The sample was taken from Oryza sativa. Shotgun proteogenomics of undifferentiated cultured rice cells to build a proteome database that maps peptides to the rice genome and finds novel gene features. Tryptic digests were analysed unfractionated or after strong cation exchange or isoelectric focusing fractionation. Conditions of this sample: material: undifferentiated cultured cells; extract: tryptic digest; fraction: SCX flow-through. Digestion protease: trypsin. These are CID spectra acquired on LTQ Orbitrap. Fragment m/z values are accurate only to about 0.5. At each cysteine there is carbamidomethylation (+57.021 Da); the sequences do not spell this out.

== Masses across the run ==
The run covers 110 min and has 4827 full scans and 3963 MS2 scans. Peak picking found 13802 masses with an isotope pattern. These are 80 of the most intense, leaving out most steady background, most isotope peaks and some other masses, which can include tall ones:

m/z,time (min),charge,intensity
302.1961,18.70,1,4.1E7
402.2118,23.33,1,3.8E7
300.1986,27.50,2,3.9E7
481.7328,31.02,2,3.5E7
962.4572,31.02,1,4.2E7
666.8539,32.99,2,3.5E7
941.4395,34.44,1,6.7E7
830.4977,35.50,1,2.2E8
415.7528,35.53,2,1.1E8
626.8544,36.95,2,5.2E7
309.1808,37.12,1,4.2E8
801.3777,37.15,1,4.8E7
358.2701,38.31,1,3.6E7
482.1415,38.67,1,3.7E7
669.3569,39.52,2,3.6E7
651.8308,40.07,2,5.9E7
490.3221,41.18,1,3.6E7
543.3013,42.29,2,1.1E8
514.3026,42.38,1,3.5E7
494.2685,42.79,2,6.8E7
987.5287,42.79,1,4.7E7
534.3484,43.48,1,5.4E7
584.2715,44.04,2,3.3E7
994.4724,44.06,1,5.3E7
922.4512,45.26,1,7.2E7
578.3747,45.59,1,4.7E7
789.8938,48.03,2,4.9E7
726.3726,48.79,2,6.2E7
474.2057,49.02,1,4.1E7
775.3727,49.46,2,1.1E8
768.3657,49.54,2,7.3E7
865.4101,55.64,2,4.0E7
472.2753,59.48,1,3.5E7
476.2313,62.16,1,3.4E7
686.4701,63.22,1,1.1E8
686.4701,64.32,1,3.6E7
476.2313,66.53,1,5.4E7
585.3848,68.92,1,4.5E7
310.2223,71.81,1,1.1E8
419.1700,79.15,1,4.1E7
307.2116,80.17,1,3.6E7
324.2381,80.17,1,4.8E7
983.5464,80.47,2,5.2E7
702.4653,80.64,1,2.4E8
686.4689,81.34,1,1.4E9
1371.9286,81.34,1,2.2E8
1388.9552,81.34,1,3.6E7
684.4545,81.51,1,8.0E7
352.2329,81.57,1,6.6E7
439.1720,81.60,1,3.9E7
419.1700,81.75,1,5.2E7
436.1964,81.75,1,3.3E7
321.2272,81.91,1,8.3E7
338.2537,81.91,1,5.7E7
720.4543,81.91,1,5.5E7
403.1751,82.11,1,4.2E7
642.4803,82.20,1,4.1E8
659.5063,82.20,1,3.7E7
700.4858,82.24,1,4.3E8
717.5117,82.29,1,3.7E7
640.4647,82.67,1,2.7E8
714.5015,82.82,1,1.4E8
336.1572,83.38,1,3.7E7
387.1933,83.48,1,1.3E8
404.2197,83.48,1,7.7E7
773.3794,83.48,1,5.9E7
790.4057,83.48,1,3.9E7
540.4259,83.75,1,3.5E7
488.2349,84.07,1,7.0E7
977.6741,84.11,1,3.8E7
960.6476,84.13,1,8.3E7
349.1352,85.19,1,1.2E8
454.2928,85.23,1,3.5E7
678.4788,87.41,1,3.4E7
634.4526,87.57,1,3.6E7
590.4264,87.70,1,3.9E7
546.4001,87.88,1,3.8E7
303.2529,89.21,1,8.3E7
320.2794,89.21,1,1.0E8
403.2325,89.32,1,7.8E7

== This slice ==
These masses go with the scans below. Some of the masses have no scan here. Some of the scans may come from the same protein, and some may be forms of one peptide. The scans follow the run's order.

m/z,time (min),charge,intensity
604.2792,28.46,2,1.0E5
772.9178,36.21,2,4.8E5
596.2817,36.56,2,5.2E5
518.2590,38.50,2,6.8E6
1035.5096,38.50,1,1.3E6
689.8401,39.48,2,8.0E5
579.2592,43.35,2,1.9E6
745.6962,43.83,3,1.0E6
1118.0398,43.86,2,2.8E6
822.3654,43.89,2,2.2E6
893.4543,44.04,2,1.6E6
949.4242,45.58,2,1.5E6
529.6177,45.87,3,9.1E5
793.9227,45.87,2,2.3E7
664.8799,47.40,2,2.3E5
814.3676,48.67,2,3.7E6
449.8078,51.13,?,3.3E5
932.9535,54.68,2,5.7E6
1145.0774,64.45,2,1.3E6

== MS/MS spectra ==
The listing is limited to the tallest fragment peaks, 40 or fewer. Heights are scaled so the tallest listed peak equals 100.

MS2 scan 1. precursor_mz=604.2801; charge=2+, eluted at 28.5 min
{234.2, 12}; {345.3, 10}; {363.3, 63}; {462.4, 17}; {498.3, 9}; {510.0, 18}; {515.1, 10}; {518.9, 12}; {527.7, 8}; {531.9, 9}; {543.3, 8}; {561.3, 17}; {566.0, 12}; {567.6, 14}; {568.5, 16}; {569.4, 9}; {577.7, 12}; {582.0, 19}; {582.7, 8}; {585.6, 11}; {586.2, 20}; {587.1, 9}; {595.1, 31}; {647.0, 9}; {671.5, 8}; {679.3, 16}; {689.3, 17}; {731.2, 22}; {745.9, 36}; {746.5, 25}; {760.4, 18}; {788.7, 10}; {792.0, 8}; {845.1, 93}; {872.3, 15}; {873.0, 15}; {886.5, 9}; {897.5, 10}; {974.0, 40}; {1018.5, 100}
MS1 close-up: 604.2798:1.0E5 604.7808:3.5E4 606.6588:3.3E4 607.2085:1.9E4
Possible peptides:
1) [Acetyl]-M[Oxidation]EEAQVVESK (near certain, 99%)
Interpreted peaks: {"y2": 234.2, "y6^2+ or y3-H2O": 345.3, "y3": 363.3, "y4": 462.4, "y9^2+": 510.0, "b4": 518.9, "y5-H2O": 543.3, "y5": 561.3, "precursor-H2O^2+": 595.1, "y6": 689.3, "y7": 760.4, "b7": 845.1, "y9": 1018.5}

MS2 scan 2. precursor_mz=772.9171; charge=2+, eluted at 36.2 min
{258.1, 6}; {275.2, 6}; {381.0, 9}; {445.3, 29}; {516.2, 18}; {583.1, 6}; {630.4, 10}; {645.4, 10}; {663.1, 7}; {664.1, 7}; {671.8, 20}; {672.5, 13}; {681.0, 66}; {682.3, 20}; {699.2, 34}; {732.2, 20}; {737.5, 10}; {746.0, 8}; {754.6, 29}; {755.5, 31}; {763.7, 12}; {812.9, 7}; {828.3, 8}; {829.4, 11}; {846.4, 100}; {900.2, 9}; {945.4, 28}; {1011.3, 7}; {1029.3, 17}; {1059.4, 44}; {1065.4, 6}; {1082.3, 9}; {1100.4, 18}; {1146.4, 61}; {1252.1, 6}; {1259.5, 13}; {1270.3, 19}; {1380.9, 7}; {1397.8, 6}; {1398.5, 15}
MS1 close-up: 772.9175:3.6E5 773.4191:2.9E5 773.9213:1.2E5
Possible peptides:
1) AITLSNVNSEAGLQK (near certain, 99%)
Interpreted peaks: {"y2": 275.2, "b4-H2O": 381.0, "y4": 445.3, "y5": 516.2, "b6-NH3": 583.1, "y12^2+": 630.4, "y6": 645.4, "y13-H2O^2+": 671.8, "y13^2+": 681.0, "b7-NH3": 682.3, "b7": 699.2, "y7": 732.2, "y14^2+": 737.5, "precursor-H2O^2+": 763.7, "y8-H2O": 828.3, "y8": 846.4, "b9": 900.2, "y9": 945.4, "b10-H2O": 1011.3, "b10": 1029.3, "y10": 1059.4, "b11-H2O": 1082.3, "b11": 1100.4, "y11": 1146.4, "y12": 1259.5, "b13": 1270.3, "b14": 1398.5}

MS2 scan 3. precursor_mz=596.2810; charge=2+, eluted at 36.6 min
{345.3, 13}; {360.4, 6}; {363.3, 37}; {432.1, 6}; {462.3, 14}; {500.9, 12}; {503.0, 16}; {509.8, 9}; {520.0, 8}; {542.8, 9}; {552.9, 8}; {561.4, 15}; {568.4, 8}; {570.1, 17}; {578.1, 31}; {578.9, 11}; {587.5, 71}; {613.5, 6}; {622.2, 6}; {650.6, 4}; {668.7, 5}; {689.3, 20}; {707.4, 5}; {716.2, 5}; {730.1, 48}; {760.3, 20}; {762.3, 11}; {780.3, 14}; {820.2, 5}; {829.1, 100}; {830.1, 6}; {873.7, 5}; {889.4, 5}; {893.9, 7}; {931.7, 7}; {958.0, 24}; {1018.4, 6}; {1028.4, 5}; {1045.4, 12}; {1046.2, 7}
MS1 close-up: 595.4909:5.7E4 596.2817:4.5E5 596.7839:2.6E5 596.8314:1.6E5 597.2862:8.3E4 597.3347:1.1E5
Compared with scan 1, the neutral mass is about 16.00 Da lighter. Shared peaks include that scan's y3, y4, y5, y6, y7, y9 and y9^2+. Shifted by that mass: scan 1's b4 to 503.0, b7 to 829.1.
Possible peptides:
1) [Acetyl]-MEEAQVVESK (near certain, 99%)
Interpreted peaks: {"y6^2+": 345.3, "y3": 363.3, "b3": 432.1, "y4": 462.3, "b4": 503.0, "y9^2+": 509.8, "y5": 561.4, "precursor-H2O^2+": 587.5, "y6": 689.3, "b6": 730.1, "y7": 760.3, "b7": 829.1, "b7 M+1": 830.1, "y8": 889.4, "y9": 1018.4, "b9-NH3": 1028.4, "b9": 1045.4, "b9 M+1": 1046.2}

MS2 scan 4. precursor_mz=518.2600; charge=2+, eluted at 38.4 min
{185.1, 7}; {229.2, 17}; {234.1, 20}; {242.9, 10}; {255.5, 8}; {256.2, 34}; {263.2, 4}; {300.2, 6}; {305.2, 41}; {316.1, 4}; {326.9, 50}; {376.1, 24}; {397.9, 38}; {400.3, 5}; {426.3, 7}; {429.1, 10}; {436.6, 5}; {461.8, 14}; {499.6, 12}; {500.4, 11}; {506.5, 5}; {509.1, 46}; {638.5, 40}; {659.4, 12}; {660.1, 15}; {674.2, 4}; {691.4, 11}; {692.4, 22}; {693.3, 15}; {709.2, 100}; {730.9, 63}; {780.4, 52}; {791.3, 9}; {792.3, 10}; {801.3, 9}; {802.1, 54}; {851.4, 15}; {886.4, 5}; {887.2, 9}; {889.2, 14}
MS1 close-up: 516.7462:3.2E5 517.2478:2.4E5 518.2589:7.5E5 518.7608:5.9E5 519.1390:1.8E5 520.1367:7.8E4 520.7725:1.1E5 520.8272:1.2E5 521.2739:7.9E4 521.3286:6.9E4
Possible peptides:
1) [Acetyl]-AAAAADFAASK (near certain, 99%)
Interpreted peaks: {"b2": 185.1, "y2": 234.1, "b3": 256.2, "y3": 305.2, "b4": 326.9, "y4": 376.1, "b5": 397.9, "y9^2+": 426.3, "y10^2+": 461.8, "precursor-H2O^2+": 509.1, "y6": 638.5, "b7": 660.1, "y7": 709.2, "y8": 780.4, "b9": 802.1, "y9": 851.4, "b10": 889.2}

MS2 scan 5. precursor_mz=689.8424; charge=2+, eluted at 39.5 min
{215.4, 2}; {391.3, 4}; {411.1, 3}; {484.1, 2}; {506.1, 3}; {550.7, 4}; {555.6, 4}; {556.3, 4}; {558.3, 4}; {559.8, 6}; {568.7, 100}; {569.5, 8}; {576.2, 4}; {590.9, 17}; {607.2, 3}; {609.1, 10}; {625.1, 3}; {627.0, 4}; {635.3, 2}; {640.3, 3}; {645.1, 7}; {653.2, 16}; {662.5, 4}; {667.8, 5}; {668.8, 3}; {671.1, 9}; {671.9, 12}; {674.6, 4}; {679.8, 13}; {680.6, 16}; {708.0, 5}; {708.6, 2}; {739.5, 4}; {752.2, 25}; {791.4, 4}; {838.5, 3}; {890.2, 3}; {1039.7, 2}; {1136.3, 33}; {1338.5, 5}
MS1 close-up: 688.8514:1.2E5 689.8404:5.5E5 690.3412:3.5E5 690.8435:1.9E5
Possible peptides:
1) EIPSTVVFDDEK (near certain, 99%)
Interpreted peaks: {"y4": 506.1, "y10^2+": 568.7, "b6-H2O": 609.1, "y11^2+": 625.1, "y5": 653.2, "precursor-H2O^2+": 680.6, "y6": 752.2, "y10": 1136.3}

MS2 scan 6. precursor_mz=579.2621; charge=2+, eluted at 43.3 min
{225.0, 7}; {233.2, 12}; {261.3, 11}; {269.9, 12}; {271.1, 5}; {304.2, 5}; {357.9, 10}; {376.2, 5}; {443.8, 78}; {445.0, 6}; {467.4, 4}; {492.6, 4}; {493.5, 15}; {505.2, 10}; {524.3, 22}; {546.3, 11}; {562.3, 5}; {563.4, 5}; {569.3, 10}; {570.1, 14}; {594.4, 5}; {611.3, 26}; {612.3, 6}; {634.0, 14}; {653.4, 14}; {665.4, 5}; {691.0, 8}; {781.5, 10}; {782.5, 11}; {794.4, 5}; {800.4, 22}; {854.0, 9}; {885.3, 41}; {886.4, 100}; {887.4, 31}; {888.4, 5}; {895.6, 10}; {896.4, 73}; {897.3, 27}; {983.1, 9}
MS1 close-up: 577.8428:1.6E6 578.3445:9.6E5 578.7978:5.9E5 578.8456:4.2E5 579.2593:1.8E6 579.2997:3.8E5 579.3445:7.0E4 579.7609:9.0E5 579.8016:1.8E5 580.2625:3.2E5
Possible peptides:
1) [Acetyl]-SEVFEGYER (likely, 80%)
Interpreted peaks: {"y2": 304.2, "b3": 357.9, "b4": 505.2, "y4": 524.3, "precursor-H2O^2+": 570.1, "b5": 634.0, "b6": 691.0, "y6": 800.4, "b8": 983.1}

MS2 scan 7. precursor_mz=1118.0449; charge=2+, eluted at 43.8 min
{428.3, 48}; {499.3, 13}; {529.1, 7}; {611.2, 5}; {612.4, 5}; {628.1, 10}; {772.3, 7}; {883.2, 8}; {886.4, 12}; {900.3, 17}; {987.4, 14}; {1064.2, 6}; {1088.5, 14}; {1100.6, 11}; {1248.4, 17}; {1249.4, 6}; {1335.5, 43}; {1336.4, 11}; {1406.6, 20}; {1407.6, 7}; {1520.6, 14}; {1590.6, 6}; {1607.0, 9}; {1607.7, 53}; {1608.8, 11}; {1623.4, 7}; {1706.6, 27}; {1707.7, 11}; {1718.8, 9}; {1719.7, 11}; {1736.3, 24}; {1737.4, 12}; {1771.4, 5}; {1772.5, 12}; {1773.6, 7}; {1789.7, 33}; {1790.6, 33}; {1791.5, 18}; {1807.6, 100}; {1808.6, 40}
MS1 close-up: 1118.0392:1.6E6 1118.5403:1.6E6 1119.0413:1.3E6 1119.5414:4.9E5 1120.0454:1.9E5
Possible peptides:
1) SDVNIVSNASCTTNCLAPLAK (near certain, 99%)
Interpreted peaks: {"y4": 428.3, "y5": 499.3, "b5": 529.1, "b6-NH3": 611.2, "y6": 612.4, "b6": 628.1, "y7": 772.3, "b9-NH3": 883.2, "y8": 886.4, "b9": 900.3, "y9 or b10": 987.4, "y10": 1088.5, "b12 or y11": 1248.4, "y12": 1335.5, "y12 M+1": 1336.4, "y13": 1406.6, "y13 M+1": 1407.6, "y14": 1520.6, "y15-NH3": 1590.6, "y15": 1607.7, "y15 M+1": 1608.8, "b15": 1623.4, "y16": 1706.6, "y16 M+1": 1707.7, "b16-H2O": 1718.8, "b16-NH3": 1719.7, "b17-H2O": 1789.7, "b17-H2O M+1": 1790.6, "b17": 1807.6, "b17 M+1": 1808.6}

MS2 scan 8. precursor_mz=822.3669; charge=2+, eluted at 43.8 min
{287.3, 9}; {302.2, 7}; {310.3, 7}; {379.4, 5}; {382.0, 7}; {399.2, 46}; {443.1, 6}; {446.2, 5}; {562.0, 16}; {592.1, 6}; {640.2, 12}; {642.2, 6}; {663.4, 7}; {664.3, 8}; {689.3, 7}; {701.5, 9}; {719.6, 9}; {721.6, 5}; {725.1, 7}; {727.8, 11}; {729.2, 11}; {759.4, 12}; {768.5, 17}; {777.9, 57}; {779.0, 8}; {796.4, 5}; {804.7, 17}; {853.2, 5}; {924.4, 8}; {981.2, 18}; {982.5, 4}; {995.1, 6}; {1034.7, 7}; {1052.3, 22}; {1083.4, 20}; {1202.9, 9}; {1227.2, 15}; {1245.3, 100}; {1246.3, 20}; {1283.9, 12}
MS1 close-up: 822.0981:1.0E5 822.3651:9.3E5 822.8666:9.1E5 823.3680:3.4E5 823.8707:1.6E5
Possible peptides:
1) NM[Oxidation]CGIATCASYPIVA (near certain, 99%)
Interpreted peaks: {"y3": 302.2, "y4-NH3": 382.0, "y4": 399.2, "y5": 562.0, "b5": 592.1, "b8": 924.4, "y9": 981.2, "b9": 995.1, "y10": 1052.3, "b11-H2O": 1227.2, "b11": 1245.3, "b11 M+1": 1246.3}

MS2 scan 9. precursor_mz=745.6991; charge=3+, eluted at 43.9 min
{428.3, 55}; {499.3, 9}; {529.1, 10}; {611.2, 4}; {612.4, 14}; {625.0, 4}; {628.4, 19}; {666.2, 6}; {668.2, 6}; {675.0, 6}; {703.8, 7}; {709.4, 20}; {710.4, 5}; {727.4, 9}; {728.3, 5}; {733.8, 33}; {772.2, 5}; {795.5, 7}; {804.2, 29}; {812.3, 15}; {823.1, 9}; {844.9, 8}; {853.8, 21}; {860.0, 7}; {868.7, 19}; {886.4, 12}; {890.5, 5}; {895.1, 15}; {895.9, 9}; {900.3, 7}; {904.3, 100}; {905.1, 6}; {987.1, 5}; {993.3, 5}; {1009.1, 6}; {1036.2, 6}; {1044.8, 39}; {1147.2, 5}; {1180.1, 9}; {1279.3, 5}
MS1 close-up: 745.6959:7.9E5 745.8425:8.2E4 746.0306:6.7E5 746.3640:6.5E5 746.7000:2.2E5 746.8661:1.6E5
Same neutral mass as scan 7, in a different charge state and at about the same time. Recurring here: that scan's b5, b6, b9, y4, y5, y6 and y8.
Possible peptides:
1) SDVNIVSNASCTTNCLAPLAK (near certain, 99%)
Interpreted peaks: {"y4": 428.3, "y5": 499.3, "b5": 529.1, "b6-NH3": 611.2, "y6": 612.4, "b6": 628.4, "b13-H2O^2+": 666.2, "y12^2+": 668.2, "y13^2+": 703.8, "y15-H2O^2+": 795.5, "y15^2+": 804.2, "b15^2+ or b8-NH3": 812.3, "y16-H2O^2+": 844.9, "y16^2+": 853.8, "b16-H2O^2+": 860.0, "b16^2+": 868.7, "y8": 886.4, "b9": 900.3, "b17^2+": 904.3, "b20^2+": 1044.8}

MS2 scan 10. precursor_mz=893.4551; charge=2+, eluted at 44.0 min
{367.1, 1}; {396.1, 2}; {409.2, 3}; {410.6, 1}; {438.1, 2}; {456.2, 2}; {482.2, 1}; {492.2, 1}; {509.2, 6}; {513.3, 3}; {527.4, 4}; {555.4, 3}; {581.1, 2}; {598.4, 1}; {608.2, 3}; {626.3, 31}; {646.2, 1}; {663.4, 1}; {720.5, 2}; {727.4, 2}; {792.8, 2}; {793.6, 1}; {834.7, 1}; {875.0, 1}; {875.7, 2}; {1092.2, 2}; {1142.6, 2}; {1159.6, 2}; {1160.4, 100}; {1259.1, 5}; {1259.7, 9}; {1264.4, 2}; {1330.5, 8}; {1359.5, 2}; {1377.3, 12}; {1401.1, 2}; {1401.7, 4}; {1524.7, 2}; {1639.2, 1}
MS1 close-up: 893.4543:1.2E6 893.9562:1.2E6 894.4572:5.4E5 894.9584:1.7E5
Possible peptides:
1) EAALAAVPNDNPTIFDK (near certain, 99%)
Interpreted peaks: {"y3": 409.2, "b5-H2O": 438.1, "b6-H2O": 509.2, "b6": 527.4, "y10^2+": 581.1, "b7-H2O": 608.2, "b7": 626.3, "y6": 720.5, "y10": 1160.4, "y11": 1259.7, "b13": 1264.4, "y12": 1330.5, "b14-H2O": 1359.5, "b14": 1377.3, "y13": 1401.7, "b15": 1524.7}

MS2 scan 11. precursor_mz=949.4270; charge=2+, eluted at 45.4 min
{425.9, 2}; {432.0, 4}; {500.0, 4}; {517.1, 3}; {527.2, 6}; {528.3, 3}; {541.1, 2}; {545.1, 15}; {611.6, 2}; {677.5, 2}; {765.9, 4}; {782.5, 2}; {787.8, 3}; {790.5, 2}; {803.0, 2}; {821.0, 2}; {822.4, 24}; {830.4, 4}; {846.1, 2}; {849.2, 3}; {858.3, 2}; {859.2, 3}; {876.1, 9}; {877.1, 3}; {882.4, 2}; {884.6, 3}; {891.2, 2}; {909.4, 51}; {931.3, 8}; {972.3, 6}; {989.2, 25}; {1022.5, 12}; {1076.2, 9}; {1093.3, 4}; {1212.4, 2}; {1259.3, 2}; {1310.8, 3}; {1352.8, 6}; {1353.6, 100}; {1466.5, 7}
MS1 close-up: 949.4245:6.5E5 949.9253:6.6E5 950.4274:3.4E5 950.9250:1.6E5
Possible peptides:
1) CGVN[Deamidated]IPYAISPSTDCSR (likely, 80%)
Interpreted peaks: {"b4": 432.0, "a5": 517.1, "b5-H2O": 527.2, "b5-H2O M+1": 528.3, "b5": 545.1, "y7": 822.4, "b8-H2O": 858.3, "b8-NH3": 859.2, "b8": 876.1, "b8 M+1": 877.1, "y8-H2O": 891.2, "y8": 909.4, "b9-NH3": 972.3, "b9": 989.2, "y9": 1022.5, "b10 or y10-NH3": 1076.2, "y10": 1093.3, "y12": 1353.6, "y13": 1466.5}

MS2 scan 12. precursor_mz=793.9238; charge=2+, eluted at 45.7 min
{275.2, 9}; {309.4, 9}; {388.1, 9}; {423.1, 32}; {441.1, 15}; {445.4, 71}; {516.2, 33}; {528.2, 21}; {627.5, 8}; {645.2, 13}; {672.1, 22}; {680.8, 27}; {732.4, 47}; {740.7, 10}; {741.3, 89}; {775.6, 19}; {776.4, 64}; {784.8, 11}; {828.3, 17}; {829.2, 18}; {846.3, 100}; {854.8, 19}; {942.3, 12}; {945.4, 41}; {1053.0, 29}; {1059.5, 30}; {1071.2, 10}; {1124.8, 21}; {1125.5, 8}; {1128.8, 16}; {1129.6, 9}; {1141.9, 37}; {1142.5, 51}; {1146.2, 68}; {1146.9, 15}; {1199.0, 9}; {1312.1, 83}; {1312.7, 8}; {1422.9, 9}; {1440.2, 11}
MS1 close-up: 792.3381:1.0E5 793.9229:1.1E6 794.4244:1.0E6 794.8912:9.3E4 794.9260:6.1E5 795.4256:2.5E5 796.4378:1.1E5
Against scan 2, this peptide measures about 42.01 Da heavier. The peaks in common include scan 2's y5, y6, y7, y8, y9, y10, y11 and y13^2+. Moved by the same mass: that scan's b7 to 741.3, b9 to 942.3, b11 to 1142.5, b13 to 1312.7.
Possible peptides:
1) [Acetyl]-AITLSNVNSEAGLQK (near certain, 99%)
Interpreted peaks: {"y2": 275.2, "y3": 388.1, "b4-H2O": 423.1, "b4": 441.1, "y4": 445.4, "y5": 516.2, "b5": 528.2, "y6-H2O": 627.5, "y6": 645.2, "y13^2+": 680.8, "y7": 732.4, "b7": 741.3, "precursor-H2O^2+": 784.8, "y8-H2O": 828.3, "y8-NH3": 829.2, "y8": 846.3, "b9": 942.3, "y9": 945.4, "y10": 1059.5, "b11-NH3": 1125.5, "b11": 1142.5, "y11": 1146.2, "b13": 1312.7}

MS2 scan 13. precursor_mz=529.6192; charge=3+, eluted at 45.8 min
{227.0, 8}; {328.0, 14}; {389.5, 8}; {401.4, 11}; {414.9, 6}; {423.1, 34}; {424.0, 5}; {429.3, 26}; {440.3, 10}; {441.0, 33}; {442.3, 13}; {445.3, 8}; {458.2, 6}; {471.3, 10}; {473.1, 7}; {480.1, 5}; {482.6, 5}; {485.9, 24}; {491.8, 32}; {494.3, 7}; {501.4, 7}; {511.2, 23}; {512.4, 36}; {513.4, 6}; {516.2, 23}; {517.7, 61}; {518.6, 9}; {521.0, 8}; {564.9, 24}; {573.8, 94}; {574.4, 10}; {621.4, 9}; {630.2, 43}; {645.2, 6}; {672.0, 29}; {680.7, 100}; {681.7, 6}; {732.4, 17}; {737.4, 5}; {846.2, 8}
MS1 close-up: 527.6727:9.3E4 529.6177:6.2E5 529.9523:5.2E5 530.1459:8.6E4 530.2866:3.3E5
The same neutral mass as scan 12, at another charge and at about the same time. Shared peaks include that scan's b4, y4, y5, y6, y7, y8 and y13^2+.
Possible peptides:
1) [Acetyl]-AITLSNVNSEAGLQK (near certain, 99%)
Interpreted peaks: {"b2": 227.0, "b3": 328.0, "b4": 441.0, "y4": 445.3, "y9^2+": 473.1, "y5": 516.2, "y11-H2O^2+": 564.9, "y11^2+": 573.8, "y12-H2O^2+": 621.4, "y12^2+": 630.2, "y6": 645.2, "y13-H2O^2+": 672.0, "y13^2+": 680.7, "y7": 732.4, "y14^2+": 737.4, "y8": 846.2}

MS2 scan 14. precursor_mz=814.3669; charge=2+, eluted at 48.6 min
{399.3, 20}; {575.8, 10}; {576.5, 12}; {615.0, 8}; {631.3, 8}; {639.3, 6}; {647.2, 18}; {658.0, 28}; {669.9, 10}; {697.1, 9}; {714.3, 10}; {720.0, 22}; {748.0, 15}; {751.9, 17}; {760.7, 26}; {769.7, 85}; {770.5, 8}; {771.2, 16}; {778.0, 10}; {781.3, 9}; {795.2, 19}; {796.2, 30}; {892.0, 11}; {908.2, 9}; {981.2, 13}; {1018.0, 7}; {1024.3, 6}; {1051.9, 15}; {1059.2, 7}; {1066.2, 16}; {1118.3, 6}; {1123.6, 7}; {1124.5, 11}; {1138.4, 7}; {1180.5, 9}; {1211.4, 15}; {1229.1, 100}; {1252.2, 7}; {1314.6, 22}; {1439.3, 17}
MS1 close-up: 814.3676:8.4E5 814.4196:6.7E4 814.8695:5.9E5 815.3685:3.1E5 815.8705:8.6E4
Compared with scan 8, the neutral mass is about 16.00 Da lighter. Shared peaks include scan 8's y9. Shifted by that mass: scan 8's b5 to 575.8, b8 to 908.2, b11 to 1229.1.
Possible peptides:
1) NMCGIATCASYPIVA (near certain, 99%)
Interpreted peaks: {"b5": 575.8, "b6": 647.2, "y7": 720.0, "b7": 748.0, "b8": 908.2, "y9": 981.2, "b10": 1066.2, "b11-H2O": 1211.4, "b11": 1229.1, "b13": 1439.3}

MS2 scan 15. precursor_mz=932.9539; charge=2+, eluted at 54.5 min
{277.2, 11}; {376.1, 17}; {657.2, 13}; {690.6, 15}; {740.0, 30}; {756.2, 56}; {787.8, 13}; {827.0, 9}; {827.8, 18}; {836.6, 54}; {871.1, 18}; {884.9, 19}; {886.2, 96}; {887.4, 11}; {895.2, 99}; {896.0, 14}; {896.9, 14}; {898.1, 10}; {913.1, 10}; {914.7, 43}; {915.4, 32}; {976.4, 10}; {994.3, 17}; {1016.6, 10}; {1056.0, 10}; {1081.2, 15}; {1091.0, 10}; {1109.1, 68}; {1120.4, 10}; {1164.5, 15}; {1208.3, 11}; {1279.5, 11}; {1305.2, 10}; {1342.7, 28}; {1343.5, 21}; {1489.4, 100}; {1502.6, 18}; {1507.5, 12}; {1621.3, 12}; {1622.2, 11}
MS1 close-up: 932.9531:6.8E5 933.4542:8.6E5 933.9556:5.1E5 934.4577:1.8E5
Possible peptides:
1) YLVPALVDPDTSACSTVG (very likely, 90%)
Interpreted peaks: {"b2": 277.2, "b3": 376.1, "b6": 657.2, "b7": 756.2, "b8": 871.1, "y9": 896.9, "y9 M+1": 898.1, "y10": 994.3, "y11": 1109.1, "y12": 1208.3, "b13": 1342.7, "y15": 1489.4, "b14": 1502.6}

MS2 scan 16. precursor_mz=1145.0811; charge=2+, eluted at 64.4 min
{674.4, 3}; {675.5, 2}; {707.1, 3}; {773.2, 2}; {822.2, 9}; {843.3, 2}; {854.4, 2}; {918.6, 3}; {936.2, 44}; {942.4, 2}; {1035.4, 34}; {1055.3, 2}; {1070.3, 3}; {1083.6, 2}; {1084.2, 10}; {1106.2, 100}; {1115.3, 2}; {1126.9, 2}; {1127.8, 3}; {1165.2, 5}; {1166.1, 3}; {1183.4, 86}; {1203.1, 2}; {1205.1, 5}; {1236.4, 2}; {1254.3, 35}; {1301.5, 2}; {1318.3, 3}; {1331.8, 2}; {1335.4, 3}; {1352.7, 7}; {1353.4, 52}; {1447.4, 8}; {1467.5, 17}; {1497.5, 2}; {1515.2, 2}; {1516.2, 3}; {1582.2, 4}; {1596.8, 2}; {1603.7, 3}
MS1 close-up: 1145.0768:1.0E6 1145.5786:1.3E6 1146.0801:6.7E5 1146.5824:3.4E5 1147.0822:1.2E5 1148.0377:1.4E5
Possible peptides:
1) VALQSEDVELVAVNDPFITTE (very likely, 90%)
Interpreted peaks: {"y6": 707.1, "y7": 822.2, "y8": 936.2, "y9": 1035.4, "b10": 1084.2, "y10": 1106.2, "b11": 1183.4, "b12-H2O": 1236.4, "b12": 1254.3, "y12": 1318.3, "b13-H2O": 1335.4, "b13": 1353.4, "y13": 1447.4, "b14": 1467.5}

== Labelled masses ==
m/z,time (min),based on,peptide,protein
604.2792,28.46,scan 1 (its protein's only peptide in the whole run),[Acetyl]-M[Oxidation]EEAQVVESK,Deoxycytidine deaminase (B9F7G1) (rests on one peptide)
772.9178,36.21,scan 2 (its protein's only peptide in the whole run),AITLSNVNSEAGLQK,Os03g0406200 (rests on one peptide)
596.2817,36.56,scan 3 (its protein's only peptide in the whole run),[Acetyl]-MEEAQVVESK,Deoxycytidine deaminase (B9F7G1) (rests on one peptide)
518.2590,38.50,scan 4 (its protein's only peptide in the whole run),[Acetyl]-AAAAADFAASK,Methionyl-tRNA synthetase-like protein (A0A0N7KDZ3) (rests on one peptide)
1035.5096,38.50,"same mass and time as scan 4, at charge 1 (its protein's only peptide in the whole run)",[Acetyl]-AAAAADFAASK,Methionyl-tRNA synthetase-like protein (A0A0N7KDZ3) (rests on one peptide)
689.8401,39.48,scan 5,EIPSTVVFDDEK,Os03g0322500 protein (B9F873)
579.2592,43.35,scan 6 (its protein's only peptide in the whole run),[Acetyl]-SEVFEGYER (uncertain),"Os01g0707300 protein (A0A8J8YJX4), if the peptide is right (rests on one peptide)"
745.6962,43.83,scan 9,SDVNIVSNASCTTNCLAPLAK,GAPC3
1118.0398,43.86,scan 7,SDVNIVSNASCTTNCLAPLAK,GAPC3
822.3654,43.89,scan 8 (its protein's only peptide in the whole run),NM[Oxidation]CGIATCASYPIVA,Os09g0442300 (rests on one peptide)
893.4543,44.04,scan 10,EAALAAVPNDNPTIFDK,Os03g0322500 protein (B9F873)
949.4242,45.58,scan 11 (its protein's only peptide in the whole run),CGVN[Deamidated]IPYAISPSTDCSR (uncertain),"Os12g0114500, if the peptide is right (rests on one peptide)"
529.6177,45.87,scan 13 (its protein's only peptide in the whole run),[Acetyl]-AITLSNVNSEAGLQK,Os03g0406200 (rests on one peptide)
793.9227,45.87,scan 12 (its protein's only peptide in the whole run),[Acetyl]-AITLSNVNSEAGLQK,Os03g0406200 (rests on one peptide)
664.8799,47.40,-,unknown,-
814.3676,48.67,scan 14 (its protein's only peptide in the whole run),NMCGIATCASYPIVA,Os09g0442300 (rests on one peptide)
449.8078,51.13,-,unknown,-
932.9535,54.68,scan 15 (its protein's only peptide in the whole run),YLVPALVDPDTSACSTVG,PHI-1 (rests on one peptide)
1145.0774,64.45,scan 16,VALQSEDVELVAVNDPFITTE,GAPC3

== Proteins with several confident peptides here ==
- Scans 5 and 10: 2 peptides of Os03g0322500 protein (Os03g0322500, B9F873). These scans cover residues 6-22 and 27-38 of its 129 residues.
- Scans 7, 9 and 16: 2 peptides of Glyceraldehyde-3-phosphate dehydrogenase 3, cytosolic (GAPC3, Q6K5G8). These scans cover residues 21-41 and 144-164 of its 337 residues.